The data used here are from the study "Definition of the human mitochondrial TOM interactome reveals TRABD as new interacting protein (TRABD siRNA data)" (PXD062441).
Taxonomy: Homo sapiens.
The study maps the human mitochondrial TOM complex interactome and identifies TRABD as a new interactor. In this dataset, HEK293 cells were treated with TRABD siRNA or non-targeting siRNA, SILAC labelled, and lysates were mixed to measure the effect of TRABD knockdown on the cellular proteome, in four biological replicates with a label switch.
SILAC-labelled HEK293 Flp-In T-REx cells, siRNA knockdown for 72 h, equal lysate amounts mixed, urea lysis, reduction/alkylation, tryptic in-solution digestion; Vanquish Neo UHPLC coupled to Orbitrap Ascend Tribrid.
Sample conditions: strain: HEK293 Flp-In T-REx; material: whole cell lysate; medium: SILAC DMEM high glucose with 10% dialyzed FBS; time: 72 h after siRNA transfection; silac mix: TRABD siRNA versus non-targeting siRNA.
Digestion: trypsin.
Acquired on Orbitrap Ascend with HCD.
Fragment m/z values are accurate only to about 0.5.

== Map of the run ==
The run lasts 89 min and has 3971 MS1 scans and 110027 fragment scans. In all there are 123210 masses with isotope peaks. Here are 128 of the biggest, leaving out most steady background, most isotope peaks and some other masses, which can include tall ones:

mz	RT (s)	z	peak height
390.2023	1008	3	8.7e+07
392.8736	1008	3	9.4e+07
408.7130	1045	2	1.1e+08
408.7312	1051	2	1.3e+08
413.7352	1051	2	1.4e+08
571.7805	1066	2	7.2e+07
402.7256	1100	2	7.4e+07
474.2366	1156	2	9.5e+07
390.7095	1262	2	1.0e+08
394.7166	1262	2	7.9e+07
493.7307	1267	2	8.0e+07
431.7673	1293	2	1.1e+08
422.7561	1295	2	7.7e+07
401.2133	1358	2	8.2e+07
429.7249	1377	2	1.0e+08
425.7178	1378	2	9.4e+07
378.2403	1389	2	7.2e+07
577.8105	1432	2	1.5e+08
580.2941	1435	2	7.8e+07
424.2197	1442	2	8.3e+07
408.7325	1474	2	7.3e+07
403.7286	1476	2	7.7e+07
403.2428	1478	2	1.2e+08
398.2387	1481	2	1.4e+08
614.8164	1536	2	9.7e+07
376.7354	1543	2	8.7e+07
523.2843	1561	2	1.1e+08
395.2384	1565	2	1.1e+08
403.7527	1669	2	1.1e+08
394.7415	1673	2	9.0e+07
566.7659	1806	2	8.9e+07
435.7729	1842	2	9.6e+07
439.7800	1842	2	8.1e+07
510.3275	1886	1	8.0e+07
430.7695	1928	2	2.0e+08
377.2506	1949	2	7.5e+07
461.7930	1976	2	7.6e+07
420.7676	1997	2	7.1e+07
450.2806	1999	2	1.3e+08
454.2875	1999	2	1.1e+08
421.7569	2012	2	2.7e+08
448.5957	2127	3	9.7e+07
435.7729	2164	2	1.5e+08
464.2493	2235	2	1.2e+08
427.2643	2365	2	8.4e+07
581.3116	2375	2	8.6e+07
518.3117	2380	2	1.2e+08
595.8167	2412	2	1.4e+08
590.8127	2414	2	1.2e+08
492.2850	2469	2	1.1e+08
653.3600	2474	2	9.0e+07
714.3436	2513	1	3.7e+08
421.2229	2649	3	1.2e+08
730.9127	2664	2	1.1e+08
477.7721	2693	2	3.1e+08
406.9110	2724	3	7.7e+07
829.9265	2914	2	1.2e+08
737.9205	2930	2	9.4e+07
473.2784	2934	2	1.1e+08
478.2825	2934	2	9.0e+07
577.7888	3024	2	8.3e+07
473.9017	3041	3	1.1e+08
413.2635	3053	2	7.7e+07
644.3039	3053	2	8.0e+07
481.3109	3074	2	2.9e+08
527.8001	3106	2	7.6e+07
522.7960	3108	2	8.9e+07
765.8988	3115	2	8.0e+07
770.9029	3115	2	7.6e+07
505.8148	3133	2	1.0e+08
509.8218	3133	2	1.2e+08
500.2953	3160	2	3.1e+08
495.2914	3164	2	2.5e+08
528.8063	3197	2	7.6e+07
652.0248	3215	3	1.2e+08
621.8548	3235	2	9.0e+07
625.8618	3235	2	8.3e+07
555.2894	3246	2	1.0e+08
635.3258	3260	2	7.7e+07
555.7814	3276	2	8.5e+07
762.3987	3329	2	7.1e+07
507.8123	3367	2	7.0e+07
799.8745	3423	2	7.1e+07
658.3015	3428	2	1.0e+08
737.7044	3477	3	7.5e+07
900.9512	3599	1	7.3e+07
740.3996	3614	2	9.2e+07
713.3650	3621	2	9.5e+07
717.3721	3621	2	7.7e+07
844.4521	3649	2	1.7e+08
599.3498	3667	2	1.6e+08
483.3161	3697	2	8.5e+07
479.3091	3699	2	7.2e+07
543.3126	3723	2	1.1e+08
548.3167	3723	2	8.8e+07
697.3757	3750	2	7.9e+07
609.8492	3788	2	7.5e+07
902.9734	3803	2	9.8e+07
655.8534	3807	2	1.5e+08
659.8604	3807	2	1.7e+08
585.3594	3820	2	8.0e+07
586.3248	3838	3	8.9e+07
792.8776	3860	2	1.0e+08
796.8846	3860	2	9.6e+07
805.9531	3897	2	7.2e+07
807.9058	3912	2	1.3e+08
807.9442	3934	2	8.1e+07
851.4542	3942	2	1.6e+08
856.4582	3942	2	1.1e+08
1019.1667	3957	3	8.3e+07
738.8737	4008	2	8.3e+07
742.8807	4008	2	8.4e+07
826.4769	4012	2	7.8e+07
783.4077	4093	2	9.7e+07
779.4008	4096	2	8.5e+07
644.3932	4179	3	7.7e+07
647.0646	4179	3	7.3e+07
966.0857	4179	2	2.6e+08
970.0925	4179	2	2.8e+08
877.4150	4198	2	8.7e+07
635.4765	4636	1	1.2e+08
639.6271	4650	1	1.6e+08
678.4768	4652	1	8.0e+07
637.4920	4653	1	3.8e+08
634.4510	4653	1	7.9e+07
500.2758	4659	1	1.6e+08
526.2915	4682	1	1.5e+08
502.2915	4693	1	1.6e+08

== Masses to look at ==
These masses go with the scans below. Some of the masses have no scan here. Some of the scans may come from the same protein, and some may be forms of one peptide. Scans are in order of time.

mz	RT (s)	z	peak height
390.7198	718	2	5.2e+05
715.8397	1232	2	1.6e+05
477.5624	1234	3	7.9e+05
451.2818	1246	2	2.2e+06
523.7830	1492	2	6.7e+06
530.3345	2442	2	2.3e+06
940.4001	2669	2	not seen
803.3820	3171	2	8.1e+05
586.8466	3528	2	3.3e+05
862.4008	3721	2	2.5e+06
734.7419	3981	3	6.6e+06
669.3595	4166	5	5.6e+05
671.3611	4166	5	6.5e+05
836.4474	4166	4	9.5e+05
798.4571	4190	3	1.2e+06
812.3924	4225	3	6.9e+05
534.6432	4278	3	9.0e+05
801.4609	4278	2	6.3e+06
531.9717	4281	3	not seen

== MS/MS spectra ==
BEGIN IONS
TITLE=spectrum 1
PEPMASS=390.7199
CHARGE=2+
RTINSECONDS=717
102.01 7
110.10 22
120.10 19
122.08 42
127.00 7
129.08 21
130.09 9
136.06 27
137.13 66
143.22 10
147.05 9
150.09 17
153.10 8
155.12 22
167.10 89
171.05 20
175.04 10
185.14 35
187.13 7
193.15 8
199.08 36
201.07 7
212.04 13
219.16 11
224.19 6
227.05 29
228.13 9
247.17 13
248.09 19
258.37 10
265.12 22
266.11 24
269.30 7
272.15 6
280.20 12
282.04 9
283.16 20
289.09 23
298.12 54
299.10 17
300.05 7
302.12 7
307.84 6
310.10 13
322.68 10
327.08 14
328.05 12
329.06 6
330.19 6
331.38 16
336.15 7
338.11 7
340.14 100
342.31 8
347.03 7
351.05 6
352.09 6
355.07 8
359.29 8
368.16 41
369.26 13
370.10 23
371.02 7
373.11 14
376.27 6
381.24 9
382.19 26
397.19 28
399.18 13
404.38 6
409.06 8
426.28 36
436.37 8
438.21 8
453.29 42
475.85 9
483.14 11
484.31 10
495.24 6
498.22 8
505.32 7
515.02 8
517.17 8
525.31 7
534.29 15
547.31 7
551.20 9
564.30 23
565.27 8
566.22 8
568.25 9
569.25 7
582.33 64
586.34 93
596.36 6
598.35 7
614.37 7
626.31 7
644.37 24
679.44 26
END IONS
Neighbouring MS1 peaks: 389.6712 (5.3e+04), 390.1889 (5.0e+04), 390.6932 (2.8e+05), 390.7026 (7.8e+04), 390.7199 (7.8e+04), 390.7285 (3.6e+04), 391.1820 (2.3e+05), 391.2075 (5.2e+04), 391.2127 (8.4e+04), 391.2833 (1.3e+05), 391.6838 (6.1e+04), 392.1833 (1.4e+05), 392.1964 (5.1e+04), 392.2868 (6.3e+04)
Assignments: 155.12 y1, 283.16 y2, 453.29 y4, 582.33 y5, 679.44 y6, 340.14 y6^2+, 199.08 b2, 399.18 b4, 498.22 b5, 626.31 b6, 137.13 y1-H2O, 266.11 y2-NH3, 564.30 y5-H2O, 310.10 b3-H2O, 171.05 a2, 598.35 a6
Possible peptides:
1) TPEAVQK[Label:13C(6)15N(2)] (confident)

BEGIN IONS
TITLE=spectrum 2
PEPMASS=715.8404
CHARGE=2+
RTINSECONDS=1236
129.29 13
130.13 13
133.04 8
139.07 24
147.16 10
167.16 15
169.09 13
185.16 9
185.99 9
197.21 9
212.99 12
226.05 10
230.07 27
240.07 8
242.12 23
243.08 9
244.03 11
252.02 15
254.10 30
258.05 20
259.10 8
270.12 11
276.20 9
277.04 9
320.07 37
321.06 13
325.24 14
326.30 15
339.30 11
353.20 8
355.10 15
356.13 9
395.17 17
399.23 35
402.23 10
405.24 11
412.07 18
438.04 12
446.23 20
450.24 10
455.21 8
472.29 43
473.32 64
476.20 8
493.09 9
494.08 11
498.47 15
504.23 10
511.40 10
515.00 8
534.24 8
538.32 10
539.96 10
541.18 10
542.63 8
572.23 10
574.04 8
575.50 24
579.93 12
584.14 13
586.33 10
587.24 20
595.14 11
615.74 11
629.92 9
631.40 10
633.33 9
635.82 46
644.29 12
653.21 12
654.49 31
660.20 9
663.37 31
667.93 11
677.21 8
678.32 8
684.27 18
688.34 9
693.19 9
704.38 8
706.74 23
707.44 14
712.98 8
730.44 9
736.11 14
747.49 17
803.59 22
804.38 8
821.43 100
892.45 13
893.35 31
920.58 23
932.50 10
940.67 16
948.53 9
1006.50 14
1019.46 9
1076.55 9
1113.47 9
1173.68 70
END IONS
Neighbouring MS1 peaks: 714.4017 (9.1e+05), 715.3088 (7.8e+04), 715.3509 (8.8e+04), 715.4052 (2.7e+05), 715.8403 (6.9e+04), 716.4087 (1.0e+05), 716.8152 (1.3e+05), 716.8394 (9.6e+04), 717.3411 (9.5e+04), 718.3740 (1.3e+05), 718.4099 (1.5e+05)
Assignments: 242.12 y2, 653.21 y5, 821.43 y7, 920.58 y8, 1019.46 y9, 1076.55 y10, 1173.68 y11, 635.82 y12^2+, 258.05 b2, 355.10 b3, 412.07 b4, 511.40 b5, 476.20 y4-NH3, 240.07 b2-H2O, 133.04 a1, 230.07 a2, 493.09 y4 or b5-H2O, 706.74 prec-H2O^2+
Possible peptides:
1) C[Carbamidomethyl]PPGVVPAC[Carbamidomethyl]HNSK[Label:13C(6)15N(2)] (confident)

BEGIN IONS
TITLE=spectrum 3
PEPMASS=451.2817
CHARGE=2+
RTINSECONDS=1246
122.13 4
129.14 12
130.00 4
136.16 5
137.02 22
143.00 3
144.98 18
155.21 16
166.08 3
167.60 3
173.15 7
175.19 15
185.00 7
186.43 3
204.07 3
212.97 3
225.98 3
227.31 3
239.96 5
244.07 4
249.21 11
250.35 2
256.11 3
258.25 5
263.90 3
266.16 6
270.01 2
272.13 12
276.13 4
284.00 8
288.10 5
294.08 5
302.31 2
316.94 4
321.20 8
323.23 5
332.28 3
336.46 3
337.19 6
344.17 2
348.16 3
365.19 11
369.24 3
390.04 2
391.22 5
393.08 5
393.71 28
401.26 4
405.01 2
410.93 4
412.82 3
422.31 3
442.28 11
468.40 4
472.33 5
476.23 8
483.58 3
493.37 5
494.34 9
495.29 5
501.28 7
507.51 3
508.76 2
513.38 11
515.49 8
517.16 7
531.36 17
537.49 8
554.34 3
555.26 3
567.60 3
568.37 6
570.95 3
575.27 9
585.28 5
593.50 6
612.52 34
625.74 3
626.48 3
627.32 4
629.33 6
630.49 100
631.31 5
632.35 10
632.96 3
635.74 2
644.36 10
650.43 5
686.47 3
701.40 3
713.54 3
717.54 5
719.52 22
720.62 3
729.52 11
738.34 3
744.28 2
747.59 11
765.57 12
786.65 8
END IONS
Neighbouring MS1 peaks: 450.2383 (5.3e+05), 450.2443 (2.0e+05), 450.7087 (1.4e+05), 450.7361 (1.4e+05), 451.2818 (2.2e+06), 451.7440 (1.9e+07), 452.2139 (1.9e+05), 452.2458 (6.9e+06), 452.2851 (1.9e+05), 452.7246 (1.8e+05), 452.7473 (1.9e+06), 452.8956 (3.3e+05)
Assignments: 155.21 y1, 365.19 y3, 531.36 y4, 630.49 y5, 729.52 y6, 786.65 y7, 393.71 y7^2+, 173.15 b2, 272.13 b3, 537.49 b5, 747.59 b7, 137.02 y1-H2O, 144.98 a2, 719.52 a7, 442.28 prec-H2O^2+, 631.31 y5 13C
Possible peptides:
1) DGVVR[Label:13C(6)15N(4)]PLK[Label:13C(6)15N(2)] (confident)

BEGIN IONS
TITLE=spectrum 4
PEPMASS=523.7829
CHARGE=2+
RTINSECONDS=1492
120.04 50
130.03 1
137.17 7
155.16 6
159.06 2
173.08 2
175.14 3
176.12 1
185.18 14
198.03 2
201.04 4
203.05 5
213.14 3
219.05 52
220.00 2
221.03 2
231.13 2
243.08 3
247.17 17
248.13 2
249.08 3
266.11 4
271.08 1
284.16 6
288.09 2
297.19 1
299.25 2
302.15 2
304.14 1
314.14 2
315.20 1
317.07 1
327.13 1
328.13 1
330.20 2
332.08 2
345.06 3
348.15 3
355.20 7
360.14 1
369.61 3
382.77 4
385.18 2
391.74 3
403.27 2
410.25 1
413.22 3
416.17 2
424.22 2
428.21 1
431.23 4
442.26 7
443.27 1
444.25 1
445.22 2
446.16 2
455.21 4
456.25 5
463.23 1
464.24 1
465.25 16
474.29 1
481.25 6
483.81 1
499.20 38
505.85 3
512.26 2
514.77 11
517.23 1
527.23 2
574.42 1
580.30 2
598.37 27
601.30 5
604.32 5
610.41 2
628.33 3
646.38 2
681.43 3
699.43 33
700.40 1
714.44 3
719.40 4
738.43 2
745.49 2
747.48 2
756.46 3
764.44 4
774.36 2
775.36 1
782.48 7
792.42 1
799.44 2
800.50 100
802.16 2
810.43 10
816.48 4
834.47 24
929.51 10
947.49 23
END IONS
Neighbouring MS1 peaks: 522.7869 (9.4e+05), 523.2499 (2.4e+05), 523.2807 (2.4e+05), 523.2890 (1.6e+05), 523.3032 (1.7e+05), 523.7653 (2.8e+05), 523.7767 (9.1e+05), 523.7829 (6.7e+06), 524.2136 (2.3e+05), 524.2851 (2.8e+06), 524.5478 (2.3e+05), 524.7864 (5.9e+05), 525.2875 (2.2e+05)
Assignments: 155.16 y1, 284.16 y2, 355.20 y3, 442.26 y4, 499.20 y5, 598.37 y6, 699.43 y7, 800.50 y8, 947.49 y9, 247.17 b2, 348.15 b3, 137.17 y1-H2O, 266.11 y2-H2O, 481.25 y5-H2O, 681.43 y7-H2O, 782.48 y8-H2O, 929.51 y9-H2O, 465.25 y9-H2O^2+, 431.23 b4-H2O, 219.05 a2, 514.77 prec-H2O^2+, 120.04 immonium F, 443.27 y4 13C, 700.40 y7 13C
Possible peptides:
1) VFTTVGSAEK[Label:13C(6)15N(2)] (confident)

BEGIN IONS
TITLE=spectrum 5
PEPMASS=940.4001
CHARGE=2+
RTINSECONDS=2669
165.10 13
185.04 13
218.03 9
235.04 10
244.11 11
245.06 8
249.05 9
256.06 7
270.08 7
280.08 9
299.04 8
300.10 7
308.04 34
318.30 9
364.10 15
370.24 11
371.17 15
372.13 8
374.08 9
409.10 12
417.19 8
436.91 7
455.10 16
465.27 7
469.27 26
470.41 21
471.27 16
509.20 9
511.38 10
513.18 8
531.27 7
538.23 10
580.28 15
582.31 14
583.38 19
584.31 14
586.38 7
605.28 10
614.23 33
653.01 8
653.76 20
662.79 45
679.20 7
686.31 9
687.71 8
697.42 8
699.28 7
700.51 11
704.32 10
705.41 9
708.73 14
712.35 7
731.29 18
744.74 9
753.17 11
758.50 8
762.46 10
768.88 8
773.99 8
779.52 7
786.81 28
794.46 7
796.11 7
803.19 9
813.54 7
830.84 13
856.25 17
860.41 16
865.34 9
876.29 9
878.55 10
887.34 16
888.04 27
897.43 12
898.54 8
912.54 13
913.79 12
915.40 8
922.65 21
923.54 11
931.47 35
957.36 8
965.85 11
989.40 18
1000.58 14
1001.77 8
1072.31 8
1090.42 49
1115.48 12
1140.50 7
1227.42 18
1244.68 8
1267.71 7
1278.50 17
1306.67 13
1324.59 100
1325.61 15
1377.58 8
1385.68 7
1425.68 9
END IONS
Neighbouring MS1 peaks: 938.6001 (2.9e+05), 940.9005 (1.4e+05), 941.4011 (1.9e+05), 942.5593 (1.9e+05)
Assignments: 185.04 y1, 731.29 y6, 860.41 y7, 989.40 y8, 1090.42 y9, 1227.42 y10, 614.23 y10^2+, 1324.59 y11, 662.79 y11^2+, 1425.68 y12, 786.81 y13^2+, 308.04 b2, 455.10 b3, 1072.31 y9-H2O, 538.23 b4-H2O, 280.08 a2, 931.47 prec-H2O^2+, 1325.61 y11 13C
Possible peptides:
1) FC[Carbamidomethyl]FTPHTEEGC[Carbamidomethyl]LSER[Label:13C(6)15N(4)] (confident)

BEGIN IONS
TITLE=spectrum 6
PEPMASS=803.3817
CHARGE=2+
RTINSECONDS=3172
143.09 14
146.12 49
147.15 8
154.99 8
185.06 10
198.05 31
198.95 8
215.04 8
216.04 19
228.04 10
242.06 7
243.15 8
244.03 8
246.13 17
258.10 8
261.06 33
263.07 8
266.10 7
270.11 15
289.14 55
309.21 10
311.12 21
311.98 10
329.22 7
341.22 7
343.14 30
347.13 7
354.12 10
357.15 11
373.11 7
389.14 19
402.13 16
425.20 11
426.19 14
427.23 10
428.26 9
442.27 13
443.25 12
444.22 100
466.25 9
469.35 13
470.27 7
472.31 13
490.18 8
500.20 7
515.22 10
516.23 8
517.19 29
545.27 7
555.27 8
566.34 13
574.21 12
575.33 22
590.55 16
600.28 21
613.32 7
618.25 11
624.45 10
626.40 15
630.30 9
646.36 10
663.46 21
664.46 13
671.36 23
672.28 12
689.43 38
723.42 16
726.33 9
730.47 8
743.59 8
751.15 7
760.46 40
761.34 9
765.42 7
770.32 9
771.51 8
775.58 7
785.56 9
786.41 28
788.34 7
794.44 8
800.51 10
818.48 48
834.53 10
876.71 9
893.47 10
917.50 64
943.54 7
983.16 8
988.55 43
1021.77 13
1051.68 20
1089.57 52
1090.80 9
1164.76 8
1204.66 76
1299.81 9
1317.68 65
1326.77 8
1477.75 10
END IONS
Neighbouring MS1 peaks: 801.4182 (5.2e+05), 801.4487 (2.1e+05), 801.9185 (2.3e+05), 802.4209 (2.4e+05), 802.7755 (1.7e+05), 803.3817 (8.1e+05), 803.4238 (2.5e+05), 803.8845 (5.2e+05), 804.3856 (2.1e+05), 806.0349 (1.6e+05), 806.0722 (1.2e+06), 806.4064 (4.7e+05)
Assignments: 147.15 y1, 347.13 y3, 444.22 y4, 575.33 y5, 689.43 y6, 818.48 y7, 917.50 y8, 988.55 y9, 1089.57 y10, 545.27 y10^2+, 1204.66 y11, 1317.68 y12, 1477.75 y13, 289.14 b2, 402.13 b3, 517.19 b4, 618.25 b5, 788.34 b7, 329.22 y3-H2O, 500.20 b4-NH3, 600.28 b5-H2O, 770.32 b7-H2O, 261.06 a2, 671.36 b6-H2O or y6-H2O, 794.44 prec-H2O^2+
Possible peptides:
1) [Carbamidomethyl]-AC[Carbamidomethyl]LDTAVENMPSLK (leaning)

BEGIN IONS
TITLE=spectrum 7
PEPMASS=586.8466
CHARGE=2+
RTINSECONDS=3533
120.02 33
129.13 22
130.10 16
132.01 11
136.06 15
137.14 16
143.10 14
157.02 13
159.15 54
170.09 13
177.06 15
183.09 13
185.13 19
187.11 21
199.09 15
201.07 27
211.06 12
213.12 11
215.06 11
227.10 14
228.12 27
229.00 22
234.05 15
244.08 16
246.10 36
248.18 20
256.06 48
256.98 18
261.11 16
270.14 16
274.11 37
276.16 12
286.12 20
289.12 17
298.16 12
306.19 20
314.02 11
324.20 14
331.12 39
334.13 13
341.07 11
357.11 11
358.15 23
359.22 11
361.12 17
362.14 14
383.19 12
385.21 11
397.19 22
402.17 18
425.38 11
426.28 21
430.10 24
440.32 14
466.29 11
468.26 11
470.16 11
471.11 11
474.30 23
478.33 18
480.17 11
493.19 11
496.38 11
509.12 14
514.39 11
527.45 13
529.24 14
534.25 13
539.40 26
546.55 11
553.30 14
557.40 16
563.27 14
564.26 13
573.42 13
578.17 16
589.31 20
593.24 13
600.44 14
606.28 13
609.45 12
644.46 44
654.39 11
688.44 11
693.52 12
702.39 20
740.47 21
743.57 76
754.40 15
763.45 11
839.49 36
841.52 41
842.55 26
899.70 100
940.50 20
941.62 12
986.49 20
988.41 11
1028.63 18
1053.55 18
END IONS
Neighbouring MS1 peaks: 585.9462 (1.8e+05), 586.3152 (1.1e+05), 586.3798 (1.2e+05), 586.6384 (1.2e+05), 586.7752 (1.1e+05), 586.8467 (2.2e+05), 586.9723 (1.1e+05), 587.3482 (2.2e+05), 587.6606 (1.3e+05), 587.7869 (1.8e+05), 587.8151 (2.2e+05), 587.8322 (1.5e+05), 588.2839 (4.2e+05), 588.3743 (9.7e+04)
Assignments: 248.18 y2, 474.30 y4, 573.42 y5, 644.46 y6, 743.57 y7, 842.55 y8, 899.70 y9, 1028.63 y10, 274.11 b2, 331.12 b3, 430.10 b4, 529.24 b5, 129.13 y1-H2O, 256.06 b2-H2O, 246.10 a2, 402.17 a4
Possible peptides:
1) [Carbamidomethyl]-SEGVVAVLLTK (fairly confident)

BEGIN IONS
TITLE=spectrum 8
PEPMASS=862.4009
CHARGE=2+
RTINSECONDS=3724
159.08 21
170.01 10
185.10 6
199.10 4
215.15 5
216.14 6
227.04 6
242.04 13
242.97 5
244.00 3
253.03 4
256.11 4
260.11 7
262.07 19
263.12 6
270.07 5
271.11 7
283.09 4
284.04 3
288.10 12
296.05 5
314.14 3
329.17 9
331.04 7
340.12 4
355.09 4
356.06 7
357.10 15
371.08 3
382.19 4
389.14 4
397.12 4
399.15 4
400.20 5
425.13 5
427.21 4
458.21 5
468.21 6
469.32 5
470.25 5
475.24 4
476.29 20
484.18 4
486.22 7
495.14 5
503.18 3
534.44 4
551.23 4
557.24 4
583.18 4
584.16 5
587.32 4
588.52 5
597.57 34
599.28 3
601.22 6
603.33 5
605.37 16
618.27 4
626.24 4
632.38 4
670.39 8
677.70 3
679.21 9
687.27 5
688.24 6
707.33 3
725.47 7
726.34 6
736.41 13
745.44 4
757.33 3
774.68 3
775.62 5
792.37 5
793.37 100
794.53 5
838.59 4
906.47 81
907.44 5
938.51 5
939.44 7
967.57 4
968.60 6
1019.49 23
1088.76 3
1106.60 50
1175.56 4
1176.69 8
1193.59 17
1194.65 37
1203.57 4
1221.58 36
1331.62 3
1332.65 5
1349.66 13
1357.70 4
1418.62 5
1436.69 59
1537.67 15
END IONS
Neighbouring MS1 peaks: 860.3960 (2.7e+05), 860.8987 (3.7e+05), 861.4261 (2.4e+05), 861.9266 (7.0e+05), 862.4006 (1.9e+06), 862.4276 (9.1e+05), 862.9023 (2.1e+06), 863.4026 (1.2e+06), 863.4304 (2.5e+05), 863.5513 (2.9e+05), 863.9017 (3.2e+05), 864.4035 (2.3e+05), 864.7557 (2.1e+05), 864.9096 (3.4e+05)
Assignments: 185.10 y1, 242.04 y2, 329.17 y3, 476.29 y4, 605.37 y5, 736.41 y6, 793.37 y7, 906.47 y8, 1019.49 y9, 1106.60 y10, 1221.58 y11, 1349.66 y12, 1436.69 y13, 1537.67 y14, 288.10 b2, 503.18 b4, 618.27 b5, 458.21 y4-H2O, 587.32 y5-H2O, 1203.57 y11-H2O, 1331.62 y12-H2O, 1332.65 y12-NH3, 1418.62 y13-H2O, 270.07 b2-H2O, 357.10 b3-H2O, 486.22 b4-NH3, 601.22 b5-NH3, 687.27 b6-H2O, 688.24 b6-NH3, 260.11 a2, 475.24 a4, 794.53 y7 13C, 907.44 y8 13C
Possible peptides:
1) WTSQDSLLGMEFSGR[Label:13C(6)15N(4)] (confident)

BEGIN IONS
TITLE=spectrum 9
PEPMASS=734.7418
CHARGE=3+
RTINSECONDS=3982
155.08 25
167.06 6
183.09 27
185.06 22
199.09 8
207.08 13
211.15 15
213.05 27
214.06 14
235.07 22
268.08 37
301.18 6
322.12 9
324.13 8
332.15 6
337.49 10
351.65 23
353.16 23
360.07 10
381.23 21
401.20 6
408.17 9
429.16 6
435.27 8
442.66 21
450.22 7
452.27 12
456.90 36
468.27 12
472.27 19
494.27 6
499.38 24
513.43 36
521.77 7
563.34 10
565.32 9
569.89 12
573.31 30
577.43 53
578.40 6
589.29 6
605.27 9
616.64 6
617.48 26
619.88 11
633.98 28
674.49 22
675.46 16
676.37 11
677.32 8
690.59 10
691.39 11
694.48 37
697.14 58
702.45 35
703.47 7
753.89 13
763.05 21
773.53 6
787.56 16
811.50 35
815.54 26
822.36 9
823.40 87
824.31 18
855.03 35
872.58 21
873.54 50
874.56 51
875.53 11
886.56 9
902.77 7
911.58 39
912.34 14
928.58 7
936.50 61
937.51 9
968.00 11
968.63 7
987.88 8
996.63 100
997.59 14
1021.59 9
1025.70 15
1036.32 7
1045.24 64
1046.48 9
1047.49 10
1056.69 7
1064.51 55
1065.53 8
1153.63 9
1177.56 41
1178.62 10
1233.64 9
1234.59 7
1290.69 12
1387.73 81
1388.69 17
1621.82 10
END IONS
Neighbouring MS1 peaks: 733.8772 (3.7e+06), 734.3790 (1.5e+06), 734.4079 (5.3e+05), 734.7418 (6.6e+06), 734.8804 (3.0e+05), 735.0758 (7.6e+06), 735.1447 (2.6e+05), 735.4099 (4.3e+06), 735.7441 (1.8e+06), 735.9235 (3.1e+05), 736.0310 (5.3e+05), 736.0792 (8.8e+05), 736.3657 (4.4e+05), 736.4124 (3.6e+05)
Assignments: 185.06 y1, 401.20 y3, 472.27 y4, 573.31 y5, 823.40 y7, 936.50 y8, 1064.51 y9, 1177.56 y10, 589.29 y10^2+, 1290.69 y11, 1387.73 y12, 694.48 y12^2+, 763.05 y13^2+, 1621.82 y14, 811.50 y14^2+, 855.03 y15^2+, 911.58 y16^2+, 968.00 y17^2+, 996.63 y18^2+, 1045.24 y19^2+, 697.14 y19^3+, 211.15 b2, 268.08 b3, 381.23 b4, 494.27 b5, 408.17 b8^2+, 456.90 b9^2+, 1025.70 b10, 513.43 b10^2+, 569.89 b11^2+, 633.98 b12^2+, 690.59 b13^2+, 167.06 y1-H2O, 1047.49 y9-NH3, 753.89 y13-H2O^2+, 563.34 b6-H2O, 183.09 a2, 815.54 b8 or b15^2+, 824.31 y7 13C, 937.51 y8 13C, 1065.53 y9 13C, 1178.62 y10 13C, 1388.69 y12 13C
Possible peptides:
1) IPGLLSPHPLLQLSYTATDR[Label:13C(6)15N(4)] (confident)

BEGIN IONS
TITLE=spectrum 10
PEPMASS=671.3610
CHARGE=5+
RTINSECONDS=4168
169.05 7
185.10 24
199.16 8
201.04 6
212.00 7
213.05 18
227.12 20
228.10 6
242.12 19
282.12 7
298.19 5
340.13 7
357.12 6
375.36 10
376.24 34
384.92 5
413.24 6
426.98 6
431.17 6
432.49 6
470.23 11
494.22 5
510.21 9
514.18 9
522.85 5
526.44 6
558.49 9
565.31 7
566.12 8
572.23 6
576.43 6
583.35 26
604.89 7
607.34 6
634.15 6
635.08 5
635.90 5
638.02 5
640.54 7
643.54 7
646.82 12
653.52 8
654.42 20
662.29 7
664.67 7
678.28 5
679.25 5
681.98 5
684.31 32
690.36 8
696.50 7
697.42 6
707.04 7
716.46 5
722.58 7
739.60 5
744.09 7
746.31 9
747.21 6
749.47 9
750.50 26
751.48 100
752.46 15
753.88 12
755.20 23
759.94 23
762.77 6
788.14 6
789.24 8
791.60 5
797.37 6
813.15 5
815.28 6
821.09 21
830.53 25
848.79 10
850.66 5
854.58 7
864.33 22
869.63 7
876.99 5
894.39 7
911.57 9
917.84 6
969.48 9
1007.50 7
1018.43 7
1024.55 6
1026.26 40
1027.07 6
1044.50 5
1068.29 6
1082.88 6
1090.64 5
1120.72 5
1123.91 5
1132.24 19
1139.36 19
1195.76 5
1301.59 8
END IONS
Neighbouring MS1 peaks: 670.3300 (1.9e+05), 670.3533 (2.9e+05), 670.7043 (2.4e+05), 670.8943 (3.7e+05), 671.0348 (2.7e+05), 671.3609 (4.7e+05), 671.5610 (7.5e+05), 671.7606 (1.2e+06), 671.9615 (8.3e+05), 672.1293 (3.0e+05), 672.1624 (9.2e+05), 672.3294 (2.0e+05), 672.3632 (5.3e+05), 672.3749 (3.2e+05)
Assignments: 185.10 y1, 242.12 y2, 357.12 y3, 470.23 y4, 583.35 y5, 654.42 y6, 751.48 y7, 376.24 y7^2+, 1090.64 y10, 558.49 y15^3+, 213.05 b2, 413.24 b4, 526.44 b5, 1026.26 b18^2+, 1132.24 b20^2+, 755.20 b20^3+, 830.53 b22^3+, 340.13 y3-NH3, 565.31 y5-H2O, 298.19 a3, 1301.59 y12 or b23^2+, 752.46 y7 13C
Possible peptides:
1) VLLSLEHGLWAPNLHFHSPNPEIPALLDGR[Label:13C(6)15N(4)] (confident)

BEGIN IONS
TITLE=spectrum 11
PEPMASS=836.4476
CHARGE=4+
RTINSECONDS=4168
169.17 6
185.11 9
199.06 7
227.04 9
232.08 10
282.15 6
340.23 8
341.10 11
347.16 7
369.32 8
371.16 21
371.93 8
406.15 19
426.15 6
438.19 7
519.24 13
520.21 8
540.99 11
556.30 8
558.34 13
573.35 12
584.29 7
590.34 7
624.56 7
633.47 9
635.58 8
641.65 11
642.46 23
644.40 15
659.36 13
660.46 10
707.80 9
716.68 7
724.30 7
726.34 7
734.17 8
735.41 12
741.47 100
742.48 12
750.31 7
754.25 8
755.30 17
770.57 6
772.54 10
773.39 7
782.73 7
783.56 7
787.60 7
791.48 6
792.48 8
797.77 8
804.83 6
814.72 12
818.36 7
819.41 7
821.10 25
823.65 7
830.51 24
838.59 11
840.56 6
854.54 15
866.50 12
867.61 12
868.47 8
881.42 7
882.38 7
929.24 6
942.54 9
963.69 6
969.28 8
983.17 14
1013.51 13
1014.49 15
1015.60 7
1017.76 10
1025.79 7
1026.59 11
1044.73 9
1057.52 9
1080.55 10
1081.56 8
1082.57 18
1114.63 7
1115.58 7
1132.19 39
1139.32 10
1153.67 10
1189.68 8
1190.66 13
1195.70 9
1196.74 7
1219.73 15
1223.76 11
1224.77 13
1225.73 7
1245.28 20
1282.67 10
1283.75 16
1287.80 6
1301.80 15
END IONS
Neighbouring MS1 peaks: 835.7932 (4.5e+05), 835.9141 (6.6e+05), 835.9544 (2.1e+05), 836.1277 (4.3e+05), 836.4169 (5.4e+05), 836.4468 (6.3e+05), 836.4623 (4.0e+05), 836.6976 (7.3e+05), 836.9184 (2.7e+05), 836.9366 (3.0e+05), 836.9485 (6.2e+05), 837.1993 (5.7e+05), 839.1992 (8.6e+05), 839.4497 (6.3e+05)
Compared with scan 10, the neutral mass is about 10.01 Da lighter. Shared peaks include scan 10's b18^2+ and b20^2+. Shifted by that mass: that scan's y2 to 232.08, y3 to 347.16, y5 to 573.35, y6 to 644.40, y7 to 741.47.
Assignments: 232.08 y2, 347.16 y3, 573.35 y5, 644.40 y6, 741.47 y7, 854.54 y8, 1080.55 y10, 540.99 y10^2+, 792.48 b7, 1219.73 b11, 772.54 b14^2+, 983.17 b17^2+, 1026.59 b18^2+, 1132.19 b20^2+, 1245.28 b22^2+, 1301.80 b23^2+, 556.30 y5-NH3, 1017.76 b18-H2O^2+, 185.11 a2, 742.48 y7 13C, 1081.56 y10 13C
Possible peptides:
1) VLLSLEHGLWAPNLHFHSPNPEIPALLDGR (confident)

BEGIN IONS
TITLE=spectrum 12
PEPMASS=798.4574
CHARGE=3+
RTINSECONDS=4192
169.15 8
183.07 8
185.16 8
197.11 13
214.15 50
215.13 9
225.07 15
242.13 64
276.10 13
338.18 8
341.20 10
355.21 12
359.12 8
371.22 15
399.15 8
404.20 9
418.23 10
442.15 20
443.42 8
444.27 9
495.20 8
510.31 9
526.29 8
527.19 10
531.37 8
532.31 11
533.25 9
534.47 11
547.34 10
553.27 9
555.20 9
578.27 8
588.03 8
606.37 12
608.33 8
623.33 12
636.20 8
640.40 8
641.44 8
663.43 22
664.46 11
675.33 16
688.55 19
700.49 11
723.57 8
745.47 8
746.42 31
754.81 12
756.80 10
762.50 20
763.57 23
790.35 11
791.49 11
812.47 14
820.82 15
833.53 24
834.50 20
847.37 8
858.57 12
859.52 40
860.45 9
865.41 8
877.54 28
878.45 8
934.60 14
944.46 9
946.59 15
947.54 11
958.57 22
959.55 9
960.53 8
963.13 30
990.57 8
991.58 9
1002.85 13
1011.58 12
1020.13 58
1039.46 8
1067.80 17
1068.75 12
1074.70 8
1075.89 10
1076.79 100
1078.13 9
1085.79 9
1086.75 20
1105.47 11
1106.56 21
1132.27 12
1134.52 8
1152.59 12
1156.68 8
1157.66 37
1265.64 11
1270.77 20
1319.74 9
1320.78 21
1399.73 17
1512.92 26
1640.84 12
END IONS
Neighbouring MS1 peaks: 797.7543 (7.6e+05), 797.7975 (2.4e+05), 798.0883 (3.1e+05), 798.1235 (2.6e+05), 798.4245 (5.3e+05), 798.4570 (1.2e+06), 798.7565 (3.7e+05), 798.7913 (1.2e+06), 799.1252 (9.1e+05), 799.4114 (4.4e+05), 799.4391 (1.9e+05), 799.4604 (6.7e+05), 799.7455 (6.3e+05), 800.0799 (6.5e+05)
Assignments: 418.23 y3, 547.34 y4, 675.33 y5, 746.42 y6, 859.52 y7, 958.57 y8, 1086.75 y9, 1157.66 y10, 1270.77 y11, 636.20 y11^2+, 1399.73 y12, 700.49 y12^2+, 1512.92 y13, 756.80 y13^2+, 1640.84 y14, 820.82 y14^2+, 877.54 y15^2+, 934.60 y16^2+, 963.13 y17^2+, 1020.13 y18^2+, 1076.79 y19^2+, 242.13 b2, 355.21 b3, 526.29 b5, 640.40 b6, 225.07 b2-NH3, 553.27 b10-H2O^2+, 214.15 a2, 338.18 b3-NH3 or y5^2+, 623.33 b6-NH3 or y16^3+, 860.45 y7 13C, 959.55 y8 13C
Possible peptides:
1) LQLNGNLQLELAQVLAQER[Label:13C(6)15N(4)]PK[Label:13C(6)15N(2)] (confident)

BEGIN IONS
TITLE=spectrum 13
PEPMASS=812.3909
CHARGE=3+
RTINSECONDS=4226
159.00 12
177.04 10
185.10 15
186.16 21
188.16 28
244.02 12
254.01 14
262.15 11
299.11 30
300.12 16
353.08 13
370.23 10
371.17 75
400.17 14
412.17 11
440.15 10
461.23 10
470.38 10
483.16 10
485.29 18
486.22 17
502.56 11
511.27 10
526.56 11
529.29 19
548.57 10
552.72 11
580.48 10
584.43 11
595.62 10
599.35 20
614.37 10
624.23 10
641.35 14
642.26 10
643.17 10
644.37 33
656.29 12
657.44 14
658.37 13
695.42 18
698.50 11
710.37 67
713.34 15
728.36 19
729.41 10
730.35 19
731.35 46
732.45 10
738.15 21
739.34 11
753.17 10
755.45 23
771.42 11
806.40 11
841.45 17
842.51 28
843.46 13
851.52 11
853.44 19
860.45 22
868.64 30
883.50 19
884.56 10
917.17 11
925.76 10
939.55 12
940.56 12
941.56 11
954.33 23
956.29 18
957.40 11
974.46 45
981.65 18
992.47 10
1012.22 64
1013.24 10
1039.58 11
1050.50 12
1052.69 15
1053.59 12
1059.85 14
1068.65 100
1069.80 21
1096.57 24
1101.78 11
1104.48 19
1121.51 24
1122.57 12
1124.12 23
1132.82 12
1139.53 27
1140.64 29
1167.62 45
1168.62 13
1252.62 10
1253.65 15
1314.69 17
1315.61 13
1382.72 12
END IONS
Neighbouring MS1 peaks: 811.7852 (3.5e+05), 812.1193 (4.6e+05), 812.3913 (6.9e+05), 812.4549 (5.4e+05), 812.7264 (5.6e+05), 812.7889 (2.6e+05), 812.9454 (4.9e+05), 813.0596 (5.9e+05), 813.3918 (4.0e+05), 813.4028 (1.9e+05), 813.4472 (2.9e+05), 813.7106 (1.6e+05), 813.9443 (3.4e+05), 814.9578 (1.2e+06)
Assignments: 185.10 y1, 371.17 y2, 644.37 y5, 731.35 y6, 860.45 y7, 974.46 y8, 1121.51 y9, 599.35 b5, 656.29 b6, 755.45 b7, 868.64 b8, 981.65 b9, 1096.57 b10, 1167.62 b11, 584.43 b11^2+, 1314.69 b12, 713.34 y6-H2O, 1104.48 y9-NH3, 851.52 b8-NH3, 186.16 a2 or y2^2+, 159.00 immonium W, 732.45 y6 13C, 1122.57 y9 13C, 1168.62 b11 13C, 1315.61 b12 13C
Possible peptides:
1) NVTFHGVLLDAFFNESSADWR[Label:13C(6)15N(4)] (confident)

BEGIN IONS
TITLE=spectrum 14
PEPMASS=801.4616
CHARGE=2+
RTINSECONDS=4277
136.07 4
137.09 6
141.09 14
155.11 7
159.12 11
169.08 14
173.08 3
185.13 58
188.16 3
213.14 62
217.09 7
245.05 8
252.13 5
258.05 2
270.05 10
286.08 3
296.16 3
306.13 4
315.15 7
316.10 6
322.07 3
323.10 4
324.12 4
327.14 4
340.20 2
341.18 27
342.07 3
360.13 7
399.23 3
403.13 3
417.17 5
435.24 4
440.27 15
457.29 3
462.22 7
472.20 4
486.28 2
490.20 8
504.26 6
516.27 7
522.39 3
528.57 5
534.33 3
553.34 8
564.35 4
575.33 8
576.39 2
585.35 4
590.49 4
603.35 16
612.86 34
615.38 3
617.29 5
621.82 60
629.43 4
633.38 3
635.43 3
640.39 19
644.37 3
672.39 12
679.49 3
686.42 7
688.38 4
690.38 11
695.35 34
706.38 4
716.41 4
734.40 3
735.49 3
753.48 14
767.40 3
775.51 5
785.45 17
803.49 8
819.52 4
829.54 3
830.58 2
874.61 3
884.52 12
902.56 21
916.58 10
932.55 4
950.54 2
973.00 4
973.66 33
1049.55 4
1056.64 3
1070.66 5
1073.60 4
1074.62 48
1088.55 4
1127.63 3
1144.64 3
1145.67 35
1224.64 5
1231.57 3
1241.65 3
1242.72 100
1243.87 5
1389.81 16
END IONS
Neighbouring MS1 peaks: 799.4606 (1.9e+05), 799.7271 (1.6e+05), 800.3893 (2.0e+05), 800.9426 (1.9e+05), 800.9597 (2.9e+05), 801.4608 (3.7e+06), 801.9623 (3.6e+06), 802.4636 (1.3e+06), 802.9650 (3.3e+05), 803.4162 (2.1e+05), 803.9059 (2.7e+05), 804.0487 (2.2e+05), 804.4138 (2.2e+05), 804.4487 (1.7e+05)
Assignments: 155.11 y1, 341.18 y2, 440.27 y3, 553.34 y4, 640.39 y5, 753.48 y6, 916.58 y7, 973.66 y8, 1074.62 y9, 1145.67 y10, 1242.72 y11, 621.82 y11^2+, 1389.81 y12, 695.35 y12^2+, 213.14 b2, 457.29 b4, 629.43 b6, 686.42 b7, 1049.55 b10, 137.09 y1-H2O, 1056.64 y9-H2O, 1127.63 y10-H2O, 1224.64 y11-H2O, 612.86 y11-H2O^2+, 1144.64 b11-H2O, 185.13 a2, 136.07 immonium Y, 159.12 immonium W
Possible peptides:
1) VLFPATGYLSIVWK[Label:13C(6)15N(2)] (confident)

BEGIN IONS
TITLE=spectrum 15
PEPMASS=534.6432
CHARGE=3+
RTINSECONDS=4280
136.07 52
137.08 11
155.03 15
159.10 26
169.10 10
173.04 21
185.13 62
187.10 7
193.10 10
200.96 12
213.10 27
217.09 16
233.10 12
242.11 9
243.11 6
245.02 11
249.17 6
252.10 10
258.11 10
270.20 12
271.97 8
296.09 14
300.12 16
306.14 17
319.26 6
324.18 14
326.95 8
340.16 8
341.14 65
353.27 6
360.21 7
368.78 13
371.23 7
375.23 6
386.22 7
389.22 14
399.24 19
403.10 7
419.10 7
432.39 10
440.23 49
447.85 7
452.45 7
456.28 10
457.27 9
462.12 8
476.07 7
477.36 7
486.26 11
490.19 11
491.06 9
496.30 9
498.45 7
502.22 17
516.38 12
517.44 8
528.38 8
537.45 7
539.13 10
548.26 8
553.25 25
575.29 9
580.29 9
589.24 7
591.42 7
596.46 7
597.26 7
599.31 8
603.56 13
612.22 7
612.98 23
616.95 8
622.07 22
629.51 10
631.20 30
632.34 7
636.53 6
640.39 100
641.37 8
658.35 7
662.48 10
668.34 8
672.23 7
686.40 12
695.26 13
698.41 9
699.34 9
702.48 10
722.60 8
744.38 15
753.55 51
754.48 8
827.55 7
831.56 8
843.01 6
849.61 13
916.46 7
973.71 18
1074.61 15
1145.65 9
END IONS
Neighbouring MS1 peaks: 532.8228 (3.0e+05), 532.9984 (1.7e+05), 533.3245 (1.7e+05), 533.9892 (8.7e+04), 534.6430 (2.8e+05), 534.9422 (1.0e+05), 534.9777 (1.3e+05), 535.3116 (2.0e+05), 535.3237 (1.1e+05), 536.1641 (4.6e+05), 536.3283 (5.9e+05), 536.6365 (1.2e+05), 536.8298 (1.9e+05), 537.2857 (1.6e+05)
Same neutral mass as scan 14, at another charge and at about the same time. Recurring here: that scan's y4, y5, y6, y7, y9, y10, y11^2+ and y12^2+.
Assignments: 155.03 y1, 341.14 y2, 440.23 y3, 553.25 y4, 640.39 y5, 753.55 y6, 916.46 y7, 1074.61 y9, 1145.65 y10, 622.07 y11^2+, 695.26 y12^2+, 213.10 b2, 360.21 b3, 528.38 b5, 324.18 y2-NH3, 668.34 b7-H2O, 516.38 b10-H2O^2+, 185.13 a2, 686.40 b7 or y12-H2O^2+, 136.07 immonium Y, 159.10 immonium W, 641.37 y5 13C, 754.48 y6 13C
Possible peptides:
1) VLFPATGYLSIVWK[Label:13C(6)15N(2)] (confident)

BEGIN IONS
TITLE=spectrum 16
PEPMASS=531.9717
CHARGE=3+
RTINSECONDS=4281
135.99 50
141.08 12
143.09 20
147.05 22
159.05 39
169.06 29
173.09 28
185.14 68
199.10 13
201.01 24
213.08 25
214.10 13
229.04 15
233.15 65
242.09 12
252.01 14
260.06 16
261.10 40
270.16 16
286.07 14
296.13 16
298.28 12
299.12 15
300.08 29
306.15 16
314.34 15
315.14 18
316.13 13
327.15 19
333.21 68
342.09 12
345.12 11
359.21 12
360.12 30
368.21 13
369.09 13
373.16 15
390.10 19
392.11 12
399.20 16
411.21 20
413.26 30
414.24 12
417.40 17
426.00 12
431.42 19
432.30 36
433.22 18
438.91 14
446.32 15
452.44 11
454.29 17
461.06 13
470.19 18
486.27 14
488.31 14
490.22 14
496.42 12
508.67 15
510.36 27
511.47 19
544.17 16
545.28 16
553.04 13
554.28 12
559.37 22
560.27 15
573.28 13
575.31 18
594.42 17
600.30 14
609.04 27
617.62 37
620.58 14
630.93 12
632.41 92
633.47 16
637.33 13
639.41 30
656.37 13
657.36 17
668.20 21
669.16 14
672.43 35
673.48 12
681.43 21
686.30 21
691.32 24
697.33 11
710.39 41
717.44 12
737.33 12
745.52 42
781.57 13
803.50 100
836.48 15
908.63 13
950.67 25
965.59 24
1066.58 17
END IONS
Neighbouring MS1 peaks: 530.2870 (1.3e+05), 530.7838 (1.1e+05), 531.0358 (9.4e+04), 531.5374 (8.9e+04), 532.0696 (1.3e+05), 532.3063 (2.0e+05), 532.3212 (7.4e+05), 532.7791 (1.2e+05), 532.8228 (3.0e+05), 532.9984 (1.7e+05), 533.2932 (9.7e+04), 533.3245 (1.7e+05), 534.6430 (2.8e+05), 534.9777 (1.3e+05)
Relative to scan 15, this peptide measures about 8.01 Da lighter. The peaks in common include scan 15's b3. Shifted by that mass: scan 15's y1 to 147.05, y2 to 333.21, y3 to 432.30, y4 to 545.28, y5 to 632.41.
Assignments: 147.05 y1, 333.21 y2, 432.30 y3, 545.28 y4, 632.41 y5, 745.52 y6, 908.63 y7, 965.59 y8, 1066.58 y9, 617.62 y11^2+, 691.32 y12^2+, 360.12 b3, 510.36 b5-H2O, 185.14 a2, 135.99 immonium Y, 159.05 immonium W, 633.47 y5 13C
Possible peptides:
1) VLFPATGYLSIVWK (confident)

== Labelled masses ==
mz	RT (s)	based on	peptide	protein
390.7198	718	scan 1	TPEAVQK[Label:13C(6)15N(2)]	FASN
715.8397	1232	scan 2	C[Carbamidomethyl]PPGVVPAC[Carbamidomethyl]HNSK[Label:13C(6)15N(2)]	FASN
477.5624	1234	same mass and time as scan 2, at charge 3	C[Carbamidomethyl]PPGVVPAC[Carbamidomethyl]HNSK[Label:13C(6)15N(2)]	FASN
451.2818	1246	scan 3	DGVVR[Label:13C(6)15N(4)]PLK[Label:13C(6)15N(2)]	FASN
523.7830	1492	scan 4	VFTTVGSAEK[Label:13C(6)15N(2)]	FASN
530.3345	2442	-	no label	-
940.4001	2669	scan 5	FC[Carbamidomethyl]FTPHTEEGC[Carbamidomethyl]LSER[Label:13C(6)15N(4)]	FASN
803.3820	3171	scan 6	[Carbamidomethyl]-AC[Carbamidomethyl]LDTAVENMPSLK (uncertain)	FASN, if the peptide is right
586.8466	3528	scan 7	[Carbamidomethyl]-SEGVVAVLLTK	FASN
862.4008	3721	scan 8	WTSQDSLLGMEFSGR[Label:13C(6)15N(4)]	FASN
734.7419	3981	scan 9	IPGLLSPHPLLQLSYTATDR[Label:13C(6)15N(4)]	FASN
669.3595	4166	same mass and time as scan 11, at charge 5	VLLSLEHGLWAPNLHFHSPNPEIPALLDGR	FASN
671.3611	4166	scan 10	VLLSLEHGLWAPNLHFHSPNPEIPALLDGR[Label:13C(6)15N(4)]	FASN
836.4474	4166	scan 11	VLLSLEHGLWAPNLHFHSPNPEIPALLDGR	FASN
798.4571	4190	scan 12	LQLNGNLQLELAQVLAQER[Label:13C(6)15N(4)]PK[Label:13C(6)15N(2)]	FASN
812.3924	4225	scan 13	NVTFHGVLLDAFFNESSADWR[Label:13C(6)15N(4)]	FASN
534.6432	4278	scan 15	VLFPATGYLSIVWK[Label:13C(6)15N(2)]	FASN
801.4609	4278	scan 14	VLFPATGYLSIVWK[Label:13C(6)15N(2)]	FASN
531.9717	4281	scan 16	VLFPATGYLSIVWK	FASN

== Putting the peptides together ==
- Scans 1, 2, 3, 4, 5, 7, 8, 9, 10, 11, 12, 13, 14, 15 and 16: 12 peptides of Fatty acid synthase (FASN, P49327). These scans cover residues 225-235, 344-373, 430-436, 634-646, 884-897, 1117-1131, 1188-1208, 1256-1275, 1592-1606, 1695-1704, 1788-1808 and 1820-1827 of its 2511 residues. Scan 6 may belong here too.